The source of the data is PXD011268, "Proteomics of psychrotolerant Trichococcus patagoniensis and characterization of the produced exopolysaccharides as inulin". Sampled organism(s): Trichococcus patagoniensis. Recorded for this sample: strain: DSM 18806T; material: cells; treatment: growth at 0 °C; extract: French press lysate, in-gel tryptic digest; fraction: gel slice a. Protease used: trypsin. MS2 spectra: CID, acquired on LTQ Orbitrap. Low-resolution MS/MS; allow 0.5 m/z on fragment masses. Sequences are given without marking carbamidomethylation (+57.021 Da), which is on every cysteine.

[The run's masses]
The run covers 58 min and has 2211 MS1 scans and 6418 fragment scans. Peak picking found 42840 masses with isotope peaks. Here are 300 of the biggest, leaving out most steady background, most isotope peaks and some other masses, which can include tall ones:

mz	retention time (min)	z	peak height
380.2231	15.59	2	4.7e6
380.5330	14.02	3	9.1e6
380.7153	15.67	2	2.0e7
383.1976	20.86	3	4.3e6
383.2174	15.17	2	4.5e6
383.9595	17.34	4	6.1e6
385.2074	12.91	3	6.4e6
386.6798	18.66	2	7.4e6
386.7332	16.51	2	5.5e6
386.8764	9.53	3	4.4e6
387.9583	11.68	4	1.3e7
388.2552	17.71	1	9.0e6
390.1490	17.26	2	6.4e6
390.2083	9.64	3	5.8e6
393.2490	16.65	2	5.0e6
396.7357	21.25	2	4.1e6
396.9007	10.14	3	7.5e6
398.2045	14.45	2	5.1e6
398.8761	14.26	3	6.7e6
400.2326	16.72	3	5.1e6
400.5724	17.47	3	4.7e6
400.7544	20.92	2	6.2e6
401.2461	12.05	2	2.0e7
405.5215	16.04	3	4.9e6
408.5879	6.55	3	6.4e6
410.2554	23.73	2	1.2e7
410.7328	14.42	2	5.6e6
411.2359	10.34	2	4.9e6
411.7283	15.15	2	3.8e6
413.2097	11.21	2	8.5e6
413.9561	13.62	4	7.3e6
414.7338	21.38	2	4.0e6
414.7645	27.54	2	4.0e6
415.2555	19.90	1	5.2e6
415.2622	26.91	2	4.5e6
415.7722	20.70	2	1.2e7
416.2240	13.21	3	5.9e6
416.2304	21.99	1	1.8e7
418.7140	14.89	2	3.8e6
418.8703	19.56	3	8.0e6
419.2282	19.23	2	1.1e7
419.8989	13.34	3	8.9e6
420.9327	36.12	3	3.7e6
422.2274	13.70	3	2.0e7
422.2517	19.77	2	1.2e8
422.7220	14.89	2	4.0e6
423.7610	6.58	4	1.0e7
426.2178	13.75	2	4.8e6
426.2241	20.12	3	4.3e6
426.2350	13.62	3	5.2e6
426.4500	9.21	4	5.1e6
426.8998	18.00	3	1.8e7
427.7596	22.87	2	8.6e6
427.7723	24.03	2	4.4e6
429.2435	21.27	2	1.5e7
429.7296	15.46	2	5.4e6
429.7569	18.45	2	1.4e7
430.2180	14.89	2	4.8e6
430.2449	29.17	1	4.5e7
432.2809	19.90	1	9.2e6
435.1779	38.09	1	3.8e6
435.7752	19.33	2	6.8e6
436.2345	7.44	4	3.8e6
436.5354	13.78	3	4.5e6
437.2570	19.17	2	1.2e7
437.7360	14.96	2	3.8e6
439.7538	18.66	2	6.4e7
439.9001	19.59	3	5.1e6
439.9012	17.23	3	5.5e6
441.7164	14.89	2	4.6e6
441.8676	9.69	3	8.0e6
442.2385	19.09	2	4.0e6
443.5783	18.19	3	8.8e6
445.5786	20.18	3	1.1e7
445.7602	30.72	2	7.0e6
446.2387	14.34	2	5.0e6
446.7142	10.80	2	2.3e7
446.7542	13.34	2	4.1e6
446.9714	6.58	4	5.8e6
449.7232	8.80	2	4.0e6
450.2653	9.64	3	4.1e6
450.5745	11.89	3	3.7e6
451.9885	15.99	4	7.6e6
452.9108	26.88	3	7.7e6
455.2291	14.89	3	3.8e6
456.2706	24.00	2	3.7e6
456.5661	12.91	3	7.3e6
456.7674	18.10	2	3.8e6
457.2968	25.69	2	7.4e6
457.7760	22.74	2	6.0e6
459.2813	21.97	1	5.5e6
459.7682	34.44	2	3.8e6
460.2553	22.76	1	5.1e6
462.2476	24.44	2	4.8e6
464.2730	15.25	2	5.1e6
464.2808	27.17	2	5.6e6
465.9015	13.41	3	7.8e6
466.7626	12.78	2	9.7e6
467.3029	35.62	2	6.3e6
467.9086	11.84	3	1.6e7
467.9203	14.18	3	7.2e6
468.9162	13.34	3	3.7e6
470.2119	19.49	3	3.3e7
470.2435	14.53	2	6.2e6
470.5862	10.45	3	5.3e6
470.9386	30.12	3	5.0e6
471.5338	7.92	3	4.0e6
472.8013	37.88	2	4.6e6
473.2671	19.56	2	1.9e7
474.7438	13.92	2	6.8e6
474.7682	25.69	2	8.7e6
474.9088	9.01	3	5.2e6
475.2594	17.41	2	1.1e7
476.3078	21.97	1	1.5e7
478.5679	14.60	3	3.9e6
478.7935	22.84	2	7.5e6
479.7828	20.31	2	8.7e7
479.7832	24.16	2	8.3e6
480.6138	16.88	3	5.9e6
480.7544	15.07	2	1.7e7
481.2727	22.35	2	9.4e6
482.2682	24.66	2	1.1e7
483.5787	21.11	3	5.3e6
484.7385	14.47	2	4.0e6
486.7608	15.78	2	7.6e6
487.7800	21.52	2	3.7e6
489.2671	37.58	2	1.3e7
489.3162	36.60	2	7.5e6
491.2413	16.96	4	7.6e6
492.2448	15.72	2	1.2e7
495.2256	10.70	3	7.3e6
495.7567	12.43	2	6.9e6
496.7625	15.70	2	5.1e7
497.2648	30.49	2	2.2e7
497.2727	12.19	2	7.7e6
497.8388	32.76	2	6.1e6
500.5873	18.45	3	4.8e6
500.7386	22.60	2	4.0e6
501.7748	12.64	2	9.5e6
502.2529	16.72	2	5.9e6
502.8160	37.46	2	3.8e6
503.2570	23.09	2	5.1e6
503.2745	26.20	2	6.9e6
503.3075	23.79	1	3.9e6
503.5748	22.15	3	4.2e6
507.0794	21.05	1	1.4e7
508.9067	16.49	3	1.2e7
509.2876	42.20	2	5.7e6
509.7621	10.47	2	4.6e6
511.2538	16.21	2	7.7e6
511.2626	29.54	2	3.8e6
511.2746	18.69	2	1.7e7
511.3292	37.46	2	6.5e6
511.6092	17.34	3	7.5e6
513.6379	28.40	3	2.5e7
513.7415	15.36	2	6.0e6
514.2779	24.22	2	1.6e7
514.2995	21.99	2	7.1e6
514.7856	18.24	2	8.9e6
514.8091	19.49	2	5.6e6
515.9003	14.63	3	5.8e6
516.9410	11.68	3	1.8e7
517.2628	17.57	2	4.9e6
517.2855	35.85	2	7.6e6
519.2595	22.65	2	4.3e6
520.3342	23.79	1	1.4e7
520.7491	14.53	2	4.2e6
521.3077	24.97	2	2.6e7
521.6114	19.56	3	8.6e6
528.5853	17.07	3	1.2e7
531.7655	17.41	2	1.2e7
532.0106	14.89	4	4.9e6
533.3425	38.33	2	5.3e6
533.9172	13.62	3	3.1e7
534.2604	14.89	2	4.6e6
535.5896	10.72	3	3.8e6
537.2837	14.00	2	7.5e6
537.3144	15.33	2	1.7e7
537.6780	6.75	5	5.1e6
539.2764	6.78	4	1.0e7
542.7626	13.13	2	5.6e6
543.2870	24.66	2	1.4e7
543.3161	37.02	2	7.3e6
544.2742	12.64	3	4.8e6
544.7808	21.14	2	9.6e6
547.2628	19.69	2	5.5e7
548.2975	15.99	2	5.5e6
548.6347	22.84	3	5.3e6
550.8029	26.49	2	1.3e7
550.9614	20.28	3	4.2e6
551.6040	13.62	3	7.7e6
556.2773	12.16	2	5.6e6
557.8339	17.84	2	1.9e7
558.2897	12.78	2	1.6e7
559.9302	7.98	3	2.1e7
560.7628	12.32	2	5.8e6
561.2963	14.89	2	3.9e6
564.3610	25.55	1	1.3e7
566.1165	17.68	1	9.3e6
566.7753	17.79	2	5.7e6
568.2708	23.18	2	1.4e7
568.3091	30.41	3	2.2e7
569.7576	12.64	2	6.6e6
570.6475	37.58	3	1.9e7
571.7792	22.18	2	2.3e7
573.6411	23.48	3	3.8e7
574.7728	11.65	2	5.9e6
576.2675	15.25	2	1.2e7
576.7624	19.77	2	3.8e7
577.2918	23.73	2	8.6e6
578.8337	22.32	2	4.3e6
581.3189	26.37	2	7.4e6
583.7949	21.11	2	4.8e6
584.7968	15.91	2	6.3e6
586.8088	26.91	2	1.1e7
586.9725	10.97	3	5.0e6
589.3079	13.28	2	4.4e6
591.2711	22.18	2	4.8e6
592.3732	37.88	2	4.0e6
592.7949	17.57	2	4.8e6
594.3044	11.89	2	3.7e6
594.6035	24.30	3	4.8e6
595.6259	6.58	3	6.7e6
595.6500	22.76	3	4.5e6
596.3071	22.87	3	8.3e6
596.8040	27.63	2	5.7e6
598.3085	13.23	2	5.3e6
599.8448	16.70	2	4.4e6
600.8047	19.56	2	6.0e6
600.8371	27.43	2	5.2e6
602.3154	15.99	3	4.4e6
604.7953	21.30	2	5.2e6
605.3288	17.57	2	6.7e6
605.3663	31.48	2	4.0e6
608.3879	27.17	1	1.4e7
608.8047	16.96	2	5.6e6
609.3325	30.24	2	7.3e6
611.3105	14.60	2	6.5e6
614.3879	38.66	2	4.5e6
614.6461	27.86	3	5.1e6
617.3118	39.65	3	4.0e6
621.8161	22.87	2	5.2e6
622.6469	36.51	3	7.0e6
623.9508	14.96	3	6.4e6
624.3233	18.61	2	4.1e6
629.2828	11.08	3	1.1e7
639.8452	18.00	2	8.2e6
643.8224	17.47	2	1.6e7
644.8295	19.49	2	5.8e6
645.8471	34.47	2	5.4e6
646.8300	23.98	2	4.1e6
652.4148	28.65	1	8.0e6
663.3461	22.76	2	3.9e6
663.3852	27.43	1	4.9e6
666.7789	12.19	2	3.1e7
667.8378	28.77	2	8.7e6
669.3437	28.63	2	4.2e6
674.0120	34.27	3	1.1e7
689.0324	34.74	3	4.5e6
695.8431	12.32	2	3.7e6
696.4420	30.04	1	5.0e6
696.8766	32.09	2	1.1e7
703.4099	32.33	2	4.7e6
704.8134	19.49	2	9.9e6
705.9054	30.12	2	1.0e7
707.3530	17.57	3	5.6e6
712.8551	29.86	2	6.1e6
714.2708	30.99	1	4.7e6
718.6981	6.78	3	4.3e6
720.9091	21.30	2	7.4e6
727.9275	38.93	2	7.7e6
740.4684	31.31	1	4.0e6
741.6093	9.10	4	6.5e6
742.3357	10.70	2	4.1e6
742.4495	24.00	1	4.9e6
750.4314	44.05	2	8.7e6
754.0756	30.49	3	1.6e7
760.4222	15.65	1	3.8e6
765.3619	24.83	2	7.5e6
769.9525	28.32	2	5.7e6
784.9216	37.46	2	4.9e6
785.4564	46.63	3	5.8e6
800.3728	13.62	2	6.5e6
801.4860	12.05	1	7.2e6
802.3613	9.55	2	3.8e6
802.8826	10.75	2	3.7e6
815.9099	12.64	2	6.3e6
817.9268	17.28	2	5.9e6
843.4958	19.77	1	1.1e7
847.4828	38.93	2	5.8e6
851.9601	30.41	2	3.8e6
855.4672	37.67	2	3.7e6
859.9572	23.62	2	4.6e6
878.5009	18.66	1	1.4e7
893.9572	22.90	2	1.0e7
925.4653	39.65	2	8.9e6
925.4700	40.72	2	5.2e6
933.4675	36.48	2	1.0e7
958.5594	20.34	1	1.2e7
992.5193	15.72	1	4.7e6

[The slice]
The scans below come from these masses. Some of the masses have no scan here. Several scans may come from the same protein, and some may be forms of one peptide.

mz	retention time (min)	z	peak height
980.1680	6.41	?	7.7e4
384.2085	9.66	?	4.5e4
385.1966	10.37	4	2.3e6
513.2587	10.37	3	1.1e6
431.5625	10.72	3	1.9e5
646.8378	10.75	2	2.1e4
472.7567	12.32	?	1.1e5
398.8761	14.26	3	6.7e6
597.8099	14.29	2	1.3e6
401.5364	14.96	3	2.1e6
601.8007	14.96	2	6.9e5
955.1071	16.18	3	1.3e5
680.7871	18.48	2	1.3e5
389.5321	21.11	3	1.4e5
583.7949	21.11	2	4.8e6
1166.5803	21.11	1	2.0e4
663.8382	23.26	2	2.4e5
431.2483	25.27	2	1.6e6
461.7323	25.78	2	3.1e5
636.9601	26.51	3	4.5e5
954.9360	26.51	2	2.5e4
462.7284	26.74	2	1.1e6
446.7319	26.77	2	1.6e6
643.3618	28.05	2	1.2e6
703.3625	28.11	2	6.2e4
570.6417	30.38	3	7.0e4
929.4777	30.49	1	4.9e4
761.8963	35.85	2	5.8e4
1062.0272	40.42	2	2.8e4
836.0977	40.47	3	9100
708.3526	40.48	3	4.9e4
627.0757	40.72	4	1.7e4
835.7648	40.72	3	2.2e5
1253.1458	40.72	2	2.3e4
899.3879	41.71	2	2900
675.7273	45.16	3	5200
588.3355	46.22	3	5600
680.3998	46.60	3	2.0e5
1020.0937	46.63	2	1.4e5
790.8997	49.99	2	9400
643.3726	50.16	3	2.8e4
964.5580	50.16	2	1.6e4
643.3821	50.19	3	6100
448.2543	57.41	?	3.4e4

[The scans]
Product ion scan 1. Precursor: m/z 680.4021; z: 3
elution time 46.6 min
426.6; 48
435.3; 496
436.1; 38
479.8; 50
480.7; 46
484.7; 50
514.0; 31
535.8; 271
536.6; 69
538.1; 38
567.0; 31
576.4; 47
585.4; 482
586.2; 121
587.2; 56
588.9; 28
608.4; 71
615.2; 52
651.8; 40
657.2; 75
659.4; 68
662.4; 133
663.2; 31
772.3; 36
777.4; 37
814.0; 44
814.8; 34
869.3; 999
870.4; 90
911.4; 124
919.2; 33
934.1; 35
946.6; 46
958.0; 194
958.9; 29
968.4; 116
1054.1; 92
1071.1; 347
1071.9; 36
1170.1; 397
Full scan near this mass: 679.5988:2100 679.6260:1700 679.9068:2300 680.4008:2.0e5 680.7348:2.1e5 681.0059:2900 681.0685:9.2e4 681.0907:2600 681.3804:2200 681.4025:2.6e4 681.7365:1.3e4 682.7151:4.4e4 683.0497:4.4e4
Peptide candidates:
1) TLNNLTSDVIVPGQTLLLK (fairly high)
Protein: Peptidoglycan hydrolase (C8U37_109147, A0A2T5IKN3)
Assignments: 435.3: y8 2+; 479.8: b9 2+; 484.7: y9 2+; 535.8: b10 2+; 538.1: b5-H2O; 585.4: b11 2+; 657.2: b6; 662.4: b13 2+; 772.3: y7; 777.4: b15 2+; 869.3: y8; 870.4: y8 iso1; 968.4: y9

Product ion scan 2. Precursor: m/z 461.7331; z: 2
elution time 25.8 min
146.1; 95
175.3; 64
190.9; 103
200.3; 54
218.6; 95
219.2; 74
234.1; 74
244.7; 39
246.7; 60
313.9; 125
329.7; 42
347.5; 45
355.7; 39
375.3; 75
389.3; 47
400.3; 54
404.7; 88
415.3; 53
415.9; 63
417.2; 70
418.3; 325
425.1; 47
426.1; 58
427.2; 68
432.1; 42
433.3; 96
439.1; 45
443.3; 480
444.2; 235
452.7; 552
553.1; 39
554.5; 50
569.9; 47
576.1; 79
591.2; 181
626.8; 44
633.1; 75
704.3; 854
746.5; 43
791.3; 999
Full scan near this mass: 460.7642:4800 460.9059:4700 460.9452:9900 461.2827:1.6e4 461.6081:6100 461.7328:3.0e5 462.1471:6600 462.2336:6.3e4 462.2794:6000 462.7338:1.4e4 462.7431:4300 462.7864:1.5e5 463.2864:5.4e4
Peptide candidates:
1) MSLEDISK (high)
Protein: SNF2 family DNA or RNA helicase (C8U37_10916, A0A2T5IKA2)
Assignments: 190.9: a2; 234.1: y2; 452.7: p-H2O 2+; 576.1: b5; 591.2: y5; 704.3: y6; 791.3: y7

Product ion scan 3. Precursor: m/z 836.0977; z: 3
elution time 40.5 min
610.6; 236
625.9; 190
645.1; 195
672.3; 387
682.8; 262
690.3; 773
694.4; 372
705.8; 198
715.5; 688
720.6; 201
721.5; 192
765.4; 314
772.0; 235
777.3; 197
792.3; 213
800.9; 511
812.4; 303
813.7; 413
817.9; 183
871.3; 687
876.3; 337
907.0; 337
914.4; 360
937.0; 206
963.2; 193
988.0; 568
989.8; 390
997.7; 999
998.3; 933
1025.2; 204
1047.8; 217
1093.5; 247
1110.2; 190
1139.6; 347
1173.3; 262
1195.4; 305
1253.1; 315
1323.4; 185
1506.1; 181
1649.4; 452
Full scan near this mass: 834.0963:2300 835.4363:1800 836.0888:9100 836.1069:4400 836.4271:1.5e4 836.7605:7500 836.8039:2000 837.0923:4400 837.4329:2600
Peptide candidates:
1) DILAVPYDTAQVGYNNGVVNN(deam)LR (very low)
2) DILAVPYDTAQVGYNNGVVN(deam)NLR (very low)
3) DILAVPYDTAQVGYNN(deam)GVVNNLR (very low)
The peaks do not settle the modification site.
Protein: Alpha-1,4 glucan phosphorylase (C8U37_105122, A0A2T5IN29), if the peptide is right
Assignments, taking the likeliest candidate: 610.6: y11 2+; 672.3: b13 2+; 772.0: y7 or b7; 937.0: b18-H2O 2+ or b18-NH3 2+; 988.0: b9; 997.7: y18 2+; 1047.8: y19 2+; 1110.2: b21 2+; 1139.6: y21 2+

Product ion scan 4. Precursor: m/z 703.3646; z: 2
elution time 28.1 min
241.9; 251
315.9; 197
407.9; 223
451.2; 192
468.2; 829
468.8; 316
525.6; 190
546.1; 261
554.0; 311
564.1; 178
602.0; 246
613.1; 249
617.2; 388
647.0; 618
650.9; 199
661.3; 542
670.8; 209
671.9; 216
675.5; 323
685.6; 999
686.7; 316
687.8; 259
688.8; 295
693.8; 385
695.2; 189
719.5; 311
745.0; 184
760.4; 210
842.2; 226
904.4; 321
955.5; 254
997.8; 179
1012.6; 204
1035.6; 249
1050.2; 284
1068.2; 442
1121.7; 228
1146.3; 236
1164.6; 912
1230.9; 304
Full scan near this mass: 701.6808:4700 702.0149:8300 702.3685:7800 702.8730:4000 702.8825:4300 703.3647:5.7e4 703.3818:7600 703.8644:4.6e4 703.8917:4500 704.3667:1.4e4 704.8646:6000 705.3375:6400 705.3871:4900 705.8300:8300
Peptide candidates:
1) IQEMDQPIIYR (high)
Protein: SNF2 family DNA or RNA helicase (C8U37_10916, A0A2T5IKA2)
Assignments: 241.9: b2; 451.2: y3; 546.1: y4-H2O; 564.1: y4; 617.2: b5; 647.0: y10 2+; 661.3: y5; 745.0: b6; 842.2: b7; 904.4: y7; 955.5: b8; 1035.6: y8; 1164.6: y9

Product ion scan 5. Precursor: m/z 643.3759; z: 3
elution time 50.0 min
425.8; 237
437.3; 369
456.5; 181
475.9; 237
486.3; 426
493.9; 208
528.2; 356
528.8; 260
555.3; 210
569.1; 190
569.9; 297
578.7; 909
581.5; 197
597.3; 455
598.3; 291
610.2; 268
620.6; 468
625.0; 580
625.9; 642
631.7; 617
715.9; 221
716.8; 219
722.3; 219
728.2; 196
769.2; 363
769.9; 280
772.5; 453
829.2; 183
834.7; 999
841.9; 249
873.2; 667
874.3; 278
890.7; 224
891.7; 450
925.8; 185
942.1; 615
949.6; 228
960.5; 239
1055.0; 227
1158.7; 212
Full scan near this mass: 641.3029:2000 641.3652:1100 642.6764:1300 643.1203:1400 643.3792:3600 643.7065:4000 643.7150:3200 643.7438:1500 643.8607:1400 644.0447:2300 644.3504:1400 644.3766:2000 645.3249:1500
Peptide candidates:
1) LNNLTSDAILTGQTLLLK (fairly high)
Protein: Peptidoglycan hydrolase (C8U37_109147, A0A2T5IKN3)
Assignments: 486.3: y4; 493.9: y9 2+; 528.2: b10 2+; 569.9: b11-H2O 2+; 578.7: b11 2+; 722.3: b14 2+; 772.5: y7; 829.2: b8; 834.7: b16 2+; 841.9: y16-H2O 2+; 873.2: y8; 874.3: y8 iso1; 891.7: b17 2+

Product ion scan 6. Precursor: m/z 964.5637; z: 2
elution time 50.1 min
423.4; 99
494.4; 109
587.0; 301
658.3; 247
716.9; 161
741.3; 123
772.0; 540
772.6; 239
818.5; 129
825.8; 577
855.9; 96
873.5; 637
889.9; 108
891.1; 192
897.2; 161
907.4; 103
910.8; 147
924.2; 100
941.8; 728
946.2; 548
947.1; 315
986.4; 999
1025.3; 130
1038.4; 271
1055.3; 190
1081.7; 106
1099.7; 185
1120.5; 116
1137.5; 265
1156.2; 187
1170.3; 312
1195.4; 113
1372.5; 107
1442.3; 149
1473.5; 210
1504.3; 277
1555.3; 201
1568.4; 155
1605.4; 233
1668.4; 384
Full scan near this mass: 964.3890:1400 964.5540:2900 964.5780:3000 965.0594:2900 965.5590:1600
Peptide candidates:
1) LNNLTSDAILTGQTLLLK (high)
Protein: Peptidoglycan hydrolase (C8U37_109147, A0A2T5IKN3)
Assignments: 587.0: y5; 873.5: y8; 924.2: b9-H2O; 986.4: y9; 1055.3: b10; 1156.2: b11; 1170.3: y11; 1195.4: b12-H2O; 1372.5: y13; 1442.3: b14; 1473.5: y14; 1555.3: b15; 1668.4: b16

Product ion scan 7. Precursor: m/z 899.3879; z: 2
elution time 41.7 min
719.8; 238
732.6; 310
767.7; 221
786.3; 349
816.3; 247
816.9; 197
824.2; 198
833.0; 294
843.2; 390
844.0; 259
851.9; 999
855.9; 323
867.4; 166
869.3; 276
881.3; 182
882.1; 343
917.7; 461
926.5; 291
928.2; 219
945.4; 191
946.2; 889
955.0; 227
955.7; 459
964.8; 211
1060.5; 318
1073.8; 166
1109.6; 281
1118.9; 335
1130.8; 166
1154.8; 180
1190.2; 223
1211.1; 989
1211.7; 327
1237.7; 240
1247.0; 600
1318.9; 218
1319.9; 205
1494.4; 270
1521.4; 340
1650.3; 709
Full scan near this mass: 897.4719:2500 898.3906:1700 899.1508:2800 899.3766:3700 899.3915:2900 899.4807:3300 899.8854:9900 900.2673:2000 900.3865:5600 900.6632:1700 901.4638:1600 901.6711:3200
Peptide candidates:
1) LSGFADELLDEEDSEE (low)
Protein: DNA gyrase subunit A (gyrA, A0A2T5IIJ2), if the peptide is right
Assignments: 833.0: b8; 851.9: y7; 928.2: b9-H2O; 946.2: b9; 1190.2: b11; 1521.4: b14; 1650.3: b15

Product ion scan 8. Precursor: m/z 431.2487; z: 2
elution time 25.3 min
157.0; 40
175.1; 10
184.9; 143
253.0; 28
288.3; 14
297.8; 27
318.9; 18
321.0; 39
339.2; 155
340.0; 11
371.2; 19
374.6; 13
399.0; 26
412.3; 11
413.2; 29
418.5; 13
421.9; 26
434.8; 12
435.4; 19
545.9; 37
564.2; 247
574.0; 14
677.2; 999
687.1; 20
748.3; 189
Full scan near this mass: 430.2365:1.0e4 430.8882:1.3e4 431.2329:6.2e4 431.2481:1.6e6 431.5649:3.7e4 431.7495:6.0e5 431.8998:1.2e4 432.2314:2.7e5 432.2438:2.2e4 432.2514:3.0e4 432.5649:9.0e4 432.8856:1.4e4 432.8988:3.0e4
Peptide candidates:
1) IALEM(ox)LR (high)
Protein: DNA gyrase subunit A (gyrA, A0A2T5IIJ2)
Assignments: 184.9: b2; 339.2: y5 2+; 399.0: a4; 564.2: y4; 677.2: y5; 748.3: y6

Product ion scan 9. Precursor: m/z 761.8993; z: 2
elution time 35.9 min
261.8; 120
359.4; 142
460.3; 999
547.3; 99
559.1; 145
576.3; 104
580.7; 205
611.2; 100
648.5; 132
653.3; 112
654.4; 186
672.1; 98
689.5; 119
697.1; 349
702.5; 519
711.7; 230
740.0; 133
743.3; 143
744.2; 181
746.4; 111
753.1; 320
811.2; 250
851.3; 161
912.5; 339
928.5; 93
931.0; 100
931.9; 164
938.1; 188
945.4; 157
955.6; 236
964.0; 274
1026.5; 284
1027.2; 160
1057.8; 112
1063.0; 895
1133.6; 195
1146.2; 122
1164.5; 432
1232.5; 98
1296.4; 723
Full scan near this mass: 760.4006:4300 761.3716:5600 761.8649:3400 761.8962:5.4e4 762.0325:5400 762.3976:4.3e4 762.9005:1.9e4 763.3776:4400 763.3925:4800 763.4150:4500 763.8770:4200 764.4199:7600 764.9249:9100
Peptide candidates:
1) ILYGMSELGVTPDK (fairly high)
Protein: DNA gyrase subunit A (gyrA, A0A2T5IIJ2)
Assignments: 261.8: y2; 359.4: y3; 460.3: y4; 559.1: y5; 753.1: p-H2O 2+; 928.5: y9-NH3; 945.4: y9; 1133.6: y11; 1164.5: b11; 1296.4: y12

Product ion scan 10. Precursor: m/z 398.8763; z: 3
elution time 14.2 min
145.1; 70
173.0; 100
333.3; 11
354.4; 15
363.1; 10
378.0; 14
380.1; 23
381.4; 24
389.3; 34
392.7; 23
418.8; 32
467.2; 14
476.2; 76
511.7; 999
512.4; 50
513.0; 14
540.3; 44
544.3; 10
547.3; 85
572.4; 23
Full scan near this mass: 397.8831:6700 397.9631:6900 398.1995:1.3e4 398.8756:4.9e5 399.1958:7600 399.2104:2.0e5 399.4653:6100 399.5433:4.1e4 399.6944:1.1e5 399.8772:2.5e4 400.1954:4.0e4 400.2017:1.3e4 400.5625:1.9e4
Peptide candidates:
1) TAADEYAIKGR (high)
Protein: DNA gyrase subunit A (gyrA, A0A2T5IIJ2)
Assignments: 145.1: a2; 173.0: b2; 476.2: y8 2+; 511.7: y9 2+; 547.3: y10 2+

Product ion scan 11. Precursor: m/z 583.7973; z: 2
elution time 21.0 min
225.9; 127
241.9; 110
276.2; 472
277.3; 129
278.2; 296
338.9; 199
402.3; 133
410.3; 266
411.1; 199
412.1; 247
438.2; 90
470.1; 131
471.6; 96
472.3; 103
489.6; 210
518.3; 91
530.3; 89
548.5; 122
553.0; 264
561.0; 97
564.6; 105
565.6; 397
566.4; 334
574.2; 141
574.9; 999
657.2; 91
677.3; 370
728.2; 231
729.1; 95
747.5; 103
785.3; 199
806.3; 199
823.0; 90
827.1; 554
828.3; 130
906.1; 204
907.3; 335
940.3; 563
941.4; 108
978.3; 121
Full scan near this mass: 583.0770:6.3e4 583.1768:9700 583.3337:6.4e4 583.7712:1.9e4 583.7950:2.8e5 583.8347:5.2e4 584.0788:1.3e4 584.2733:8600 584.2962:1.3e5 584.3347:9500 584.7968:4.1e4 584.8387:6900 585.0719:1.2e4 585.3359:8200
Peptide candidates:
1) TSATEFQNIR (high)
Protein: DNA gyrase subunit A (gyrA, A0A2T5IIJ2)
Assignments: 241.9: b3-H2O; 402.3: y3; 530.3: y4; 574.9: p-H2O 2+; 677.3: y5; 806.3: y6; 907.3: y7; 978.3: y8

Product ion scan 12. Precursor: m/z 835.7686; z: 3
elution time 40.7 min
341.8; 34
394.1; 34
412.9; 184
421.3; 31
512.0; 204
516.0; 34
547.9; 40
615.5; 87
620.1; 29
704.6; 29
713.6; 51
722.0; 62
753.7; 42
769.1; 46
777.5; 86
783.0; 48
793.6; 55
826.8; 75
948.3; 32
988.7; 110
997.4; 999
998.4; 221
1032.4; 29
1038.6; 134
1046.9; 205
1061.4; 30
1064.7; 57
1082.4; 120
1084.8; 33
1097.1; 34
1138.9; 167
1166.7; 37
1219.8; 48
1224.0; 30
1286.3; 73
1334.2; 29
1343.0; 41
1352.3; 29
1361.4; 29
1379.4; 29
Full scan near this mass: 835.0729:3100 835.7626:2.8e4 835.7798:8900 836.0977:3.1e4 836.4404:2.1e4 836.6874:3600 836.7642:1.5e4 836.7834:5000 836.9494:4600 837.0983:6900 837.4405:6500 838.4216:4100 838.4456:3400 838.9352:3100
Peptide candidates:
1) DILAVPYDTAQVGYNNGVVNNLR (fairly high)
Protein: Alpha-1,4 glucan phosphorylase (C8U37_105122, A0A2T5IN29)
Assignments: 512.0: b5; 615.5: y5; 988.7: y18-H2O 2+ or b9; 997.4: y18 2+; 1046.9: y19 2+; 1082.4: y20 2+; 1138.9: y21 2+

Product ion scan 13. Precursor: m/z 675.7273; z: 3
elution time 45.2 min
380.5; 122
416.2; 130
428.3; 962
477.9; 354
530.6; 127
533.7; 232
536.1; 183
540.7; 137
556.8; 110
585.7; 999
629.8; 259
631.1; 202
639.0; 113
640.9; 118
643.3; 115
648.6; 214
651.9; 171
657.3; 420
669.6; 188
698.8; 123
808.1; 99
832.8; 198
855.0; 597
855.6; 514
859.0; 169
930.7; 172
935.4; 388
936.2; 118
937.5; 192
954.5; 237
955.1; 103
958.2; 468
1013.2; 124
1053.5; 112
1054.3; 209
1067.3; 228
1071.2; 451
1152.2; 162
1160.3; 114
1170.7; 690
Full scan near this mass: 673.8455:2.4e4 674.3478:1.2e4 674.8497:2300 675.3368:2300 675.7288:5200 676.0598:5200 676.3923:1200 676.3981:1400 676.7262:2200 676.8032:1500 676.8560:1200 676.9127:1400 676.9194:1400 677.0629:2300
Peptide candidates:
1) TLNNLTSDVIVPGQVLTLK (fairly high)
Protein: Peptidoglycan hydrolase (C8U37_109147, A0A2T5IKN3)
Assignments: 428.3: y8 2+; 477.9: y9 2+; 536.1: b10 2+; 585.7: b11 2+; 657.3: b6; 669.6: p-H2O 3+; 832.8: b16 2+; 855.6: y8; 859.0: b8; 954.5: y9; 958.2: b9; 1067.3: y10; 1071.2: b10

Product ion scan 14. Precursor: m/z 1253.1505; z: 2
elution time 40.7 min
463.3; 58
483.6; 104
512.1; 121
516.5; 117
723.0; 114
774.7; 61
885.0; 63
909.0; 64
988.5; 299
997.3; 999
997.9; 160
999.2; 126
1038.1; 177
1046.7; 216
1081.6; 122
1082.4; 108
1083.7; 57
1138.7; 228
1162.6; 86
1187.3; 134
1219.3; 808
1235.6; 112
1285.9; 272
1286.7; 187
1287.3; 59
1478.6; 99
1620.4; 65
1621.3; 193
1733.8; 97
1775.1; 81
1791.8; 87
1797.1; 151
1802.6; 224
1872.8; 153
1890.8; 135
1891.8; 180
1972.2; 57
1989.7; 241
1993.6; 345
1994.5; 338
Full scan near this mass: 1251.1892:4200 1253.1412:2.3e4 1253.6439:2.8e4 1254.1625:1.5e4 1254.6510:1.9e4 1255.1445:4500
The same neutral mass as scan 12, in a different charge state and at about the same time. Recurring here: that scan's b5, y18 2+, y19 2+, y20 2+ and y21 2+.
Peptide candidates:
1) DILAVPYDTAQVGYNNGVVNNLR (high)
Protein: Alpha-1,4 glucan phosphorylase (C8U37_105122, A0A2T5IN29)
Assignments: 512.1: b5; 885.0: y8; 988.5: b9 or y18-H2O 2+; 997.3: y18 2+; 999.2: y9; 1046.7: y19 2+; 1082.4: y20 2+; 1138.7: y21 2+; 1162.6: y10; 1187.3: b11; 1219.3: y11; 1286.7: b12; 1478.6: a14; 1620.4: b15; 1733.8: y16; 1791.8: b17; 1872.8: b18-H2O; 1890.8: b18; 1891.8: b18 iso1; 1989.7: b19; 1993.6: y18; 1994.5: y18 iso1

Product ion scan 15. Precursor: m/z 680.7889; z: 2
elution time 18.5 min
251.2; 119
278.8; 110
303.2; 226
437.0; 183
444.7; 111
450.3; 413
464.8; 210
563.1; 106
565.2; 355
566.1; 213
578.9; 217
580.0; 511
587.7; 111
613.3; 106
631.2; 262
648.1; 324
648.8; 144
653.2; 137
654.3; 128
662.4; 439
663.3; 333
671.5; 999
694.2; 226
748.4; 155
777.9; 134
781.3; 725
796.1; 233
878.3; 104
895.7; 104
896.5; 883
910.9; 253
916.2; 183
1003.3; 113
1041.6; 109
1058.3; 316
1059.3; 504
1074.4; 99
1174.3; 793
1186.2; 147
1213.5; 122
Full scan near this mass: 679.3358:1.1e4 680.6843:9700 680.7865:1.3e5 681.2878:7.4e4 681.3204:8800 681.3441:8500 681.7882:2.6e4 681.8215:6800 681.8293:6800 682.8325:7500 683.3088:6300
Peptide candidates:
1) VSDYDSEDFQR (high)
Protein: SNF2 family DNA or RNA helicase (C8U37_10916, A0A2T5IKA2)
Assignments: 303.2: y2; 437.0: a4; 450.3: y3; 565.2: y4; 580.0: b5; 587.7: y9 2+; 631.2: y10 2+; 671.5: p-H2O 2+; 694.2: y5; 781.3: y6; 796.1: b7; 896.5: y7; 1058.3: b9; 1059.3: y8; 1174.3: y9; 1186.2: b10

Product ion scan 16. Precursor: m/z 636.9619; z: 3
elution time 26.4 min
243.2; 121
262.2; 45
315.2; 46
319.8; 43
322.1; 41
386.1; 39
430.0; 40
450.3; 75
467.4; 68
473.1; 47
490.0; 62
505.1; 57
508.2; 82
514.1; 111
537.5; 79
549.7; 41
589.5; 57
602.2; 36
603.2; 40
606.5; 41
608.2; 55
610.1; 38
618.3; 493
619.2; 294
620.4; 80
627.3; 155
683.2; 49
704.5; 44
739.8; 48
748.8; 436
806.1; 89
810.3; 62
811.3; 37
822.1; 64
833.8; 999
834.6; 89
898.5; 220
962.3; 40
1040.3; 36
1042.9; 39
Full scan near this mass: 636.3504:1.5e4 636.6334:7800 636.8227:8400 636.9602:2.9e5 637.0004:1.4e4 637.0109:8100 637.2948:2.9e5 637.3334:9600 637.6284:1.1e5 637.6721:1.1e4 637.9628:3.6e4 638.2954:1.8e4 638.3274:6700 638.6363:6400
Peptide candidates:
1) IEGITDLADESDRDGM(ox)R (fairly high)
Protein: DNA gyrase subunit A (gyrA, A0A2T5IIJ2)
Assignments: 243.2: b2; 322.1: y2; 514.1: b5; 748.8: y13 2+; 833.8: y15 2+; 898.5: y16 2+

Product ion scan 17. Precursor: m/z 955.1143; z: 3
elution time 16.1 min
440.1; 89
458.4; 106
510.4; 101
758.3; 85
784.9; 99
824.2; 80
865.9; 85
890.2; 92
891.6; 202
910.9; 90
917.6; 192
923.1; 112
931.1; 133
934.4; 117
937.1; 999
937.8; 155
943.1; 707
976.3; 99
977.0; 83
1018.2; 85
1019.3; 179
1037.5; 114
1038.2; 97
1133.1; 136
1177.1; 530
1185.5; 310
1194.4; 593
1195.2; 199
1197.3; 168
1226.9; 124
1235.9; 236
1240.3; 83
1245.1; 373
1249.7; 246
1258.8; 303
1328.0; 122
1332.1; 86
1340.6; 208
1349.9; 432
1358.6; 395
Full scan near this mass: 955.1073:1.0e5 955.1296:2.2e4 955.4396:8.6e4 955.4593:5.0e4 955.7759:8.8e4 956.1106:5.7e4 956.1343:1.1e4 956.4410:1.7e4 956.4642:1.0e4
Peptide candidates:
1) ATTTTPDTTENGSSSNTGQTTTQAYTVK (fairly high)
Protein: Peptidoglycan hydrolase (C8U37_109147, A0A2T5IKN3)
Assignments: 865.9: y17 2+; 890.2: b9; 923.1: y18 2+; 977.0: b20 2+; 1018.2: b21-H2O 2+; 1019.3: b10; 1038.2: y20 2+; 1133.1: b11 or b23-H2O 2+; 1177.1: b24 2+; 1185.5: y23-H2O 2+; 1194.4: y23 2+; 1197.3: y11; 1235.9: y24-H2O 2+; 1245.1: y24 2+; 1258.8: b25 2+; 1349.9: b27-H2O 2+; 1358.6: b27 2+

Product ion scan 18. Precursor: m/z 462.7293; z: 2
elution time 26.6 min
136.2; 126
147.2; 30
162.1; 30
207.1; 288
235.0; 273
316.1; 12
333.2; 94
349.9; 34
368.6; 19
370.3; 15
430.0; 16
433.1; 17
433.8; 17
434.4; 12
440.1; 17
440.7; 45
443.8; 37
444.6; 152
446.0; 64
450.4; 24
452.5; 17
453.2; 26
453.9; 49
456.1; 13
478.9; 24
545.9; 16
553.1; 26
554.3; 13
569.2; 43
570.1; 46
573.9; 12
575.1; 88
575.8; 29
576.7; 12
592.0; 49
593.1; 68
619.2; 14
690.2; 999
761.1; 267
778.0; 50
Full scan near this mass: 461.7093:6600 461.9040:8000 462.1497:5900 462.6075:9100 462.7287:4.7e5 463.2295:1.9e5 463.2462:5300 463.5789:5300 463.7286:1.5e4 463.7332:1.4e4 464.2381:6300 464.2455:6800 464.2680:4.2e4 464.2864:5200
Peptide candidates:
1) YADEIWK (high)
Protein: Alpha-1,4 glucan phosphorylase (C8U37_105122, A0A2T5IN29)
Assignments: 147.2: y1; 207.1: a2; 235.0: b2; 333.2: y2; 349.9: b3; 446.0: y3; 478.9: b4; 575.1: y4; 592.0: b5; 690.2: y5; 761.1: y6; 778.0: b6

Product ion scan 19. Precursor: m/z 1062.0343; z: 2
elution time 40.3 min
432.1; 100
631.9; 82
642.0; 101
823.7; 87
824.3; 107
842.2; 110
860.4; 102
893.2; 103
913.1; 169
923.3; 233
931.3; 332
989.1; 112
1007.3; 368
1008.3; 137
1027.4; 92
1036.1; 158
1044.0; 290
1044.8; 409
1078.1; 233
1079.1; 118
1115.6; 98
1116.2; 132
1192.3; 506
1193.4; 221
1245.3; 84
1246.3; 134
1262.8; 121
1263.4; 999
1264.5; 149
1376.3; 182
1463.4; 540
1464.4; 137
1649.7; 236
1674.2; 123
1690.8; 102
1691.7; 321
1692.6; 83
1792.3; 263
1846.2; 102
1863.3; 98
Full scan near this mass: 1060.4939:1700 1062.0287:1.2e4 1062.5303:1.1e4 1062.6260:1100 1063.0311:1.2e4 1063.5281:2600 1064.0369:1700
Peptide candidates:
1) SGDTLWSIANANNM(ox)TVTALK (fairly high)
Protein: Peptidoglycan hydrolase (C8U37_109147, A0A2T5IKN3)
Assignments: 432.1: y4; 642.0: b6-H2O; 842.2: b8-H2O; 860.4: b8; 893.2: y8; 913.1: b9-H2O; 923.3: y17-H2O 2+; 931.3: b9; 1007.3: y9; 1008.3: y9 iso1; 1027.4: b10-H2O; 1078.1: y10; 1079.1: y10 iso1; 1116.2: b11; 1192.3: y11; 1193.4: y11 iso1; 1245.3: y12-H2O; 1246.3: y12-NH3; 1263.4: y12; 1264.5: y12 iso1; 1376.3: y13; 1463.4: y14; 1464.4: y14 iso1; 1649.7: y15; 1691.7: b16; 1692.6: b16 iso1

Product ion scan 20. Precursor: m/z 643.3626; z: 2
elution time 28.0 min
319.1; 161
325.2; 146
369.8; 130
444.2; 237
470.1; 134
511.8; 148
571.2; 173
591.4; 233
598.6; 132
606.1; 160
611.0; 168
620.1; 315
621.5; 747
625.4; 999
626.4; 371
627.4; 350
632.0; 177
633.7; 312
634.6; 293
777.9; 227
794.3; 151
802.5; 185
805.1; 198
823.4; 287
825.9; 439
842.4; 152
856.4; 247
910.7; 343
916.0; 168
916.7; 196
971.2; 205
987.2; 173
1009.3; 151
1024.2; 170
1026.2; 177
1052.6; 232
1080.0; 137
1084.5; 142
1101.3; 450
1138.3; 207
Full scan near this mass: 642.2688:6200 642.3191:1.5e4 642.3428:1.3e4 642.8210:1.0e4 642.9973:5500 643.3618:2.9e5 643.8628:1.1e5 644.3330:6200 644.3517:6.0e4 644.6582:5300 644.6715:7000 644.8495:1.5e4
Peptide candidates:
1) IANANGLSVADLK (high)
Protein: Peptidoglycan hydrolase (C8U37_109147, A0A2T5IKN3)
Assignments: 369.8: b4; 632.0: y6; 802.5: y8; 987.2: y10; 1009.3: b11-NH3; 1026.2: b11; 1101.3: y11

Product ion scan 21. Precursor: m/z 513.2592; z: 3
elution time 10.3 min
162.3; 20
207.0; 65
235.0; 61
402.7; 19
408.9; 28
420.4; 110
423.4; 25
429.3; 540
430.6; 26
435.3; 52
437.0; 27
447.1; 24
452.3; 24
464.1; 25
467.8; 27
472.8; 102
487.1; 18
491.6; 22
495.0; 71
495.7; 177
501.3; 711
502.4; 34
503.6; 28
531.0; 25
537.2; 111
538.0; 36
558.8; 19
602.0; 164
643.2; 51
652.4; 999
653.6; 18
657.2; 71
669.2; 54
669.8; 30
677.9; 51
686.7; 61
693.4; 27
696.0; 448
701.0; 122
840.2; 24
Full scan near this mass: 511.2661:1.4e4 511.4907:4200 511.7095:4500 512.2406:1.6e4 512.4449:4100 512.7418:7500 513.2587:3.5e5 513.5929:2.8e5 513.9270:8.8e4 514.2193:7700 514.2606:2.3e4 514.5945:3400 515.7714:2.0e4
Peptide candidates:
1) FSTEEQREEVKR (high)
Protein: Alpha-1,4 glucan phosphorylase (C8U37_105122, A0A2T5IN29)
Assignments: 207.0: a2; 235.0: b2; 408.9: y6 2+; 472.8: y7 2+; 495.7: b8-H2O 2+ or b8-NH3 2+; 537.2: y8 2+; 602.0: y9 2+; 652.4: y10 2+; 696.0: y11 2+

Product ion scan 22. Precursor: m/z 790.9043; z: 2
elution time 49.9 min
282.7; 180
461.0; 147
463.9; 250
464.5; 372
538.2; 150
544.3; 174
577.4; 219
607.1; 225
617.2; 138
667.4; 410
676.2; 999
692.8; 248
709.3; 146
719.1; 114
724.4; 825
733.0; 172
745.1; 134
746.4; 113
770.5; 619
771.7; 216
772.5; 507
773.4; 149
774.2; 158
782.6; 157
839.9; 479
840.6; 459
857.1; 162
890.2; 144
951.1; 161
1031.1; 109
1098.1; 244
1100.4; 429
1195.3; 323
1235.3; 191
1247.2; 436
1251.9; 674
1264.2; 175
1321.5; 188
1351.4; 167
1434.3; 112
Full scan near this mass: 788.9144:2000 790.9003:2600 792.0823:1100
Peptide candidates:
1) DNVGEDNIFIFGLK (high)
Protein: Alpha-1,4 glucan phosphorylase (C8U37_105122, A0A2T5IN29)
Assignments: 463.9: y4; 577.4: y5; 667.4: y12-H2O 2+; 676.2: y12 2+; 724.4: y6; 857.1: b8; 1195.3: y10; 1264.2: b11; 1321.5: b12; 1351.4: y12; 1434.3: b13

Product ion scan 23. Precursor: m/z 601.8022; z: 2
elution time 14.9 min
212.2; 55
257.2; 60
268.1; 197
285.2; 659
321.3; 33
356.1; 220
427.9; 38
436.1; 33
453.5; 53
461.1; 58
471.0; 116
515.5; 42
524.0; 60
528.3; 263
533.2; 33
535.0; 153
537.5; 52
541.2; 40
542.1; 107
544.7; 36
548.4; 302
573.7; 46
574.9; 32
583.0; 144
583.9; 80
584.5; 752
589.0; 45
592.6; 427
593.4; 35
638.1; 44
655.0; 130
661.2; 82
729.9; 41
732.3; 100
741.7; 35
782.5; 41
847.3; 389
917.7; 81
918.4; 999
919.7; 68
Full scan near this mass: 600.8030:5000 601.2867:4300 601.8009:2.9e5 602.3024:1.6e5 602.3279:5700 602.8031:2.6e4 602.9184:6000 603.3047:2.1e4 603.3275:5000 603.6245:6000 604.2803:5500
Peptide candidates:
1) FHADAISQTGR (high)
Protein: DNA gyrase subunit A (gyrA, A0A2T5IIJ2)
Assignments: 257.2: a2; 285.2: b2; 356.1: b3; 461.1: y4; 471.0: b4; 528.3: y10 2+; 542.1: b5; 548.4: y5; 592.6: p-H2O 2+; 661.2: y6; 732.3: y7; 847.3: y8; 918.4: y9

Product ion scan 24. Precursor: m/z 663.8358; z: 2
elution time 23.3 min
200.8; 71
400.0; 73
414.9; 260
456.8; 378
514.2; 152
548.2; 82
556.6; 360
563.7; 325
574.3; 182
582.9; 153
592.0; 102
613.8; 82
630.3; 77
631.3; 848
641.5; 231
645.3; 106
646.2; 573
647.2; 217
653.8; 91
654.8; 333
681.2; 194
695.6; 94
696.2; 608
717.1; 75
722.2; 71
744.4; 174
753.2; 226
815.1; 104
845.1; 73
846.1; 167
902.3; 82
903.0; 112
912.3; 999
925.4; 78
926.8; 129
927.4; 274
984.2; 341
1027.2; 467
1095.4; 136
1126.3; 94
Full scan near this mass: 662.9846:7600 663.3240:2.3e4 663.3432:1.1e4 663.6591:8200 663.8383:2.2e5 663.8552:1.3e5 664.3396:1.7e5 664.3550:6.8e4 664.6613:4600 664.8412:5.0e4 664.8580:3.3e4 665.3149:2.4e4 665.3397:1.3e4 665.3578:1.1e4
Peptide candidates:
1) AEVDPALGN(deam)GGLGR (fairly high)
Protein: Alpha-1,4 glucan phosphorylase (C8U37_105122, A0A2T5IN29)
Assignments: 200.8: b2; 414.9: b4; 456.8: y10 2+; 514.2: y11 2+; 563.7: y12 2+; 574.3: y6; 631.3: y7; 654.8: p-H2O 2+; 696.2: b7; 744.4: y8; 753.2: b8; 815.1: y9; 912.3: y10; 925.4: b10; 1027.2: y11; 1095.4: b12; 1126.3: y12

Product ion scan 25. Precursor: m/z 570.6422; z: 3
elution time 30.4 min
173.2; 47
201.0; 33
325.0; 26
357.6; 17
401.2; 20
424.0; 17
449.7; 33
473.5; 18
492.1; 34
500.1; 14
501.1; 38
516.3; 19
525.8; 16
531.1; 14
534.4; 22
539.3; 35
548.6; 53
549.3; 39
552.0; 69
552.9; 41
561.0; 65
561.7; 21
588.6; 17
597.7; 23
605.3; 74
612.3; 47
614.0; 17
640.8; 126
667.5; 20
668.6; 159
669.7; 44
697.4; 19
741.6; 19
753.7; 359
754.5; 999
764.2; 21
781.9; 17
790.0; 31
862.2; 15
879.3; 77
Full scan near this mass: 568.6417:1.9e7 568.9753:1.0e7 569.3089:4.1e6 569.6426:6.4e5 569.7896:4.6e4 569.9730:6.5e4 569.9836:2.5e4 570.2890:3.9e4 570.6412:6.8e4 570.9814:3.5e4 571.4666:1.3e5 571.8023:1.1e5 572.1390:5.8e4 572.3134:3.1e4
Peptide candidates:
1) MANLAIIGSHSVNGVAR (high)
Protein: Alpha-1,4 glucan phosphorylase (C8U37_105122, A0A2T5IN29)
Assignments: 173.2: y3 2+; 501.1: b5; 605.3: y12 2+; 640.8: y13 2+; 754.5: y15 2+; 790.0: y16 2+

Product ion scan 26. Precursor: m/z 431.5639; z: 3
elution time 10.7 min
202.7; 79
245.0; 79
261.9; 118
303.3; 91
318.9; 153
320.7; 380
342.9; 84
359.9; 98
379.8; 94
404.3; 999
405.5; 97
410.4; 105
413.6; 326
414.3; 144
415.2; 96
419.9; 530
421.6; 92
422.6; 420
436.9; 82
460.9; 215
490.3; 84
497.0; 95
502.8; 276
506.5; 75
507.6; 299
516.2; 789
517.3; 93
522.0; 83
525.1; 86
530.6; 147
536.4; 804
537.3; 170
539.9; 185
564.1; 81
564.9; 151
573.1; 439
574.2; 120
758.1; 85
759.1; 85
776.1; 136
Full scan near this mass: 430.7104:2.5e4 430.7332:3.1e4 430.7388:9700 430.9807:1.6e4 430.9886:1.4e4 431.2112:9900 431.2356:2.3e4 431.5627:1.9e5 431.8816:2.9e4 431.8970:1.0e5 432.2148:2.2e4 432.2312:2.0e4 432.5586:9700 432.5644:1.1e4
Peptide candidates:
1) FNNKTNGITQR (high)
Protein: Alpha-1,4 glucan phosphorylase (C8U37_105122, A0A2T5IN29)
Assignments: 202.7: y3 2+; 245.0: b2-NH3; 261.9: b2; 303.3: b5 2+ or y2; 379.8: b7-H2O 2+; 404.3: y3; 516.2: y9 2+; 573.1: y10 2+; 776.1: b7

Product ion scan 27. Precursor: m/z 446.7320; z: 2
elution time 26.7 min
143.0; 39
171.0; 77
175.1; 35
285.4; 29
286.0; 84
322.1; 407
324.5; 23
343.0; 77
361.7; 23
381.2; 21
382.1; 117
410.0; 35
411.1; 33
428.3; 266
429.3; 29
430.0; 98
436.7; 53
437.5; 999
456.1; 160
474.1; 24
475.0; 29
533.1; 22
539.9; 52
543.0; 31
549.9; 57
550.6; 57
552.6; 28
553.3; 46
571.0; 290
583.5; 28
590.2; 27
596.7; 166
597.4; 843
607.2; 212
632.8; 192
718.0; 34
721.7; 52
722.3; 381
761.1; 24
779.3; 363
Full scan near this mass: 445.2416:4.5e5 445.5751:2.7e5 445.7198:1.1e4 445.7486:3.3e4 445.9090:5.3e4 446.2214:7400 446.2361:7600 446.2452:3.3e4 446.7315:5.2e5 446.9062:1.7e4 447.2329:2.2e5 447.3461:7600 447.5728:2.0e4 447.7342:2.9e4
Peptide candidates:
1) LGDGIDFR (high)
Protein: SNF2 family DNA or RNA helicase (C8U37_10916, A0A2T5IKA2)
Assignments: 143.0: a2; 171.0: b2; 175.1: y1; 286.0: b3; 322.1: y2; 343.0: b4; 361.7: y6 2+; 437.5: p-H2O 2+; 456.1: b5; 571.0: b6; 590.2: y5-NH3; 607.2: y5; 722.3: y6; 779.3: y7

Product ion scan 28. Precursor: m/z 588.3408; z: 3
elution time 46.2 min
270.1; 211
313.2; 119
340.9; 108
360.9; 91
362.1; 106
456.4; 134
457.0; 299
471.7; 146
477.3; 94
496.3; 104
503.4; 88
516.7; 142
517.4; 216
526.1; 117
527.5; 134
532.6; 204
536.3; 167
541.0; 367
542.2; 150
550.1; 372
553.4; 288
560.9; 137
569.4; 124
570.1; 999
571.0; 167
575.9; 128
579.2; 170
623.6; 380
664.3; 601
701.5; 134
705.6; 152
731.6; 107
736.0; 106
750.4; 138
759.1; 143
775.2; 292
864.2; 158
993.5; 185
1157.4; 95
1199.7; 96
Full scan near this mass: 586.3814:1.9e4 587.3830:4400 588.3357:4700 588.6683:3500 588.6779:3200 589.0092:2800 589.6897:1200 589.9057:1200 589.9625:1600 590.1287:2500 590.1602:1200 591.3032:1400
Peptide candidates:
1) TLVKQSIESLFGVDVK (high)
Protein: Large ribosomal subunit protein uL23 (rplW, A0A2T5IPA0)
Assignments: 360.9: y3; 517.4: y5; 550.1: b10 2+; 570.1: b5; 571.0: b5 iso1; 623.6: b11 2+; 664.3: y6; 750.4: b14-H2O 2+; 775.2: y14 2+; 993.5: y9

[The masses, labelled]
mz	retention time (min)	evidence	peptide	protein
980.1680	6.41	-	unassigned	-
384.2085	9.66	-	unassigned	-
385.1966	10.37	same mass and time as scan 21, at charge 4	FSTEEQREEVKR	Alpha-1,4 glucan phosphorylase (A0A2T5IN29)
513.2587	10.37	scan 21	FSTEEQREEVKR	Alpha-1,4 glucan phosphorylase (A0A2T5IN29)
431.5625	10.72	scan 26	FNNKTNGITQR	Alpha-1,4 glucan phosphorylase (A0A2T5IN29)
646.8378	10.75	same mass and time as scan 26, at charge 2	FNNKTNGITQR	Alpha-1,4 glucan phosphorylase (A0A2T5IN29)
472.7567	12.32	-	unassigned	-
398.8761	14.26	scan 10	TAADEYAIKGR	gyrA
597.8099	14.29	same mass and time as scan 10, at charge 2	TAADEYAIKGR	gyrA
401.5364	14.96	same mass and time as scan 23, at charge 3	FHADAISQTGR	gyrA
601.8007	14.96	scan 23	FHADAISQTGR	gyrA
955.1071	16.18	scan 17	ATTTTPDTTENGSSSNTGQTTTQAYTVK	Peptidoglycan hydrolase (A0A2T5IKN3)
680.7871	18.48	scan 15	VSDYDSEDFQR	SNF2 family DNA or RNA helicase (A0A2T5IKA2)
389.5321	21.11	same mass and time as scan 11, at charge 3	TSATEFQNIR	gyrA
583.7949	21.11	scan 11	TSATEFQNIR	gyrA
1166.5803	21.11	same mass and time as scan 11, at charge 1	TSATEFQNIR	gyrA
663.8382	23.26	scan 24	AEVDPALGN(deam)GGLGR	Alpha-1,4 glucan phosphorylase (A0A2T5IN29)
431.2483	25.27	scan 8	IALEM(ox)LR	gyrA
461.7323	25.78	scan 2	MSLEDISK	SNF2 family DNA or RNA helicase (A0A2T5IKA2)
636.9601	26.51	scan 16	IEGITDLADESDRDGM(ox)R	gyrA
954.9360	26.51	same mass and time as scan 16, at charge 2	IEGITDLADESDRDGM(ox)R	gyrA
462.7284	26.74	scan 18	YADEIWK	Alpha-1,4 glucan phosphorylase (A0A2T5IN29)
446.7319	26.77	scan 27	LGDGIDFR	SNF2 family DNA or RNA helicase (A0A2T5IKA2)
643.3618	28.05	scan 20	IANANGLSVADLK	Peptidoglycan hydrolase (A0A2T5IKN3)
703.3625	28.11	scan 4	IQEMDQPIIYR	SNF2 family DNA or RNA helicase (A0A2T5IKA2)
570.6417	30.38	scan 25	MANLAIIGSHSVNGVAR	Alpha-1,4 glucan phosphorylase (A0A2T5IN29)
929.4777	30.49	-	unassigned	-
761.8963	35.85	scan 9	ILYGMSELGVTPDK	gyrA
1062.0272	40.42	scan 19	SGDTLWSIANANNM(ox)TVTALK	Peptidoglycan hydrolase (A0A2T5IKN3)
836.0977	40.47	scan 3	DILAVPYDTAQVGYNNGVVNN(deam)LR (only a guess)	Alpha-1,4 glucan phosphorylase (A0A2T5IN29), if the peptide is right
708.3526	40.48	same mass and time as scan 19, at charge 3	SGDTLWSIANANNM(ox)TVTALK	Peptidoglycan hydrolase (A0A2T5IKN3)
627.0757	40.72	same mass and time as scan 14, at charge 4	DILAVPYDTAQVGYNNGVVNNLR	Alpha-1,4 glucan phosphorylase (A0A2T5IN29)
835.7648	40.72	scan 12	DILAVPYDTAQVGYNNGVVNNLR	Alpha-1,4 glucan phosphorylase (A0A2T5IN29)
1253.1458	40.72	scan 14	DILAVPYDTAQVGYNNGVVNNLR	Alpha-1,4 glucan phosphorylase (A0A2T5IN29)
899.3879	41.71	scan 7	LSGFADELLDEEDSEE (uncertain)	gyrA, if the peptide is right
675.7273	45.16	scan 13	TLNNLTSDVIVPGQVLTLK	Peptidoglycan hydrolase (A0A2T5IKN3)
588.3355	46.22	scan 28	TLVKQSIESLFGVDVK	rplW
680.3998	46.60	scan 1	TLNNLTSDVIVPGQTLLLK	Peptidoglycan hydrolase (A0A2T5IKN3)
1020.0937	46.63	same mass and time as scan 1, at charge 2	TLNNLTSDVIVPGQTLLLK	Peptidoglycan hydrolase (A0A2T5IKN3)
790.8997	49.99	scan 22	DNVGEDNIFIFGLK	Alpha-1,4 glucan phosphorylase (A0A2T5IN29)
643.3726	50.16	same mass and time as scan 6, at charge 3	LNNLTSDAILTGQTLLLK	Peptidoglycan hydrolase (A0A2T5IKN3)
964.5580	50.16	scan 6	LNNLTSDAILTGQTLLLK	Peptidoglycan hydrolase (A0A2T5IKN3)
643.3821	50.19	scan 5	LNNLTSDAILTGQTLLLK	Peptidoglycan hydrolase (A0A2T5IKN3)
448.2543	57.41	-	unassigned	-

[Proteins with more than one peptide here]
- Scans 1, 5, 6, 13, 17, 19 and 20: 6 peptides of Peptidoglycan hydrolase (C8U37_109147, A0A2T5IKN3). These scans cover residues 419-466, 681-698, 731-762 and 814-832 of its 1036 residues.
- Scans 2, 4, 15 and 27: 4 peptides of SNF2 family DNA or RNA helicase (C8U37_10916, A0A2T5IKA2). These scans cover residues 190-197, 201-211, 804-811 and 860-870 of its 1074 residues.
- Scans 8, 9, 10, 11, 16 and 23: 6 peptides of DNA gyrase subunit A (gyrA, A0A2T5IIJ2). These scans cover residues 53-66, 135-141, 290-306, 630-639, 728-738 and 779-789 of its 875 residues. Scan 7 may belong here too.
- Scans 12, 14, 18, 21, 22, 24, 25 and 26: 7 peptides of Alpha-1,4 glucan phosphorylase (C8U37_105122, A0A2T5IN29). These scans cover residues 106-119, 207-229, 243-254, 408-424, 446-456, 668-681 and 788-794 of its 799 residues. Scan 3 may belong here too.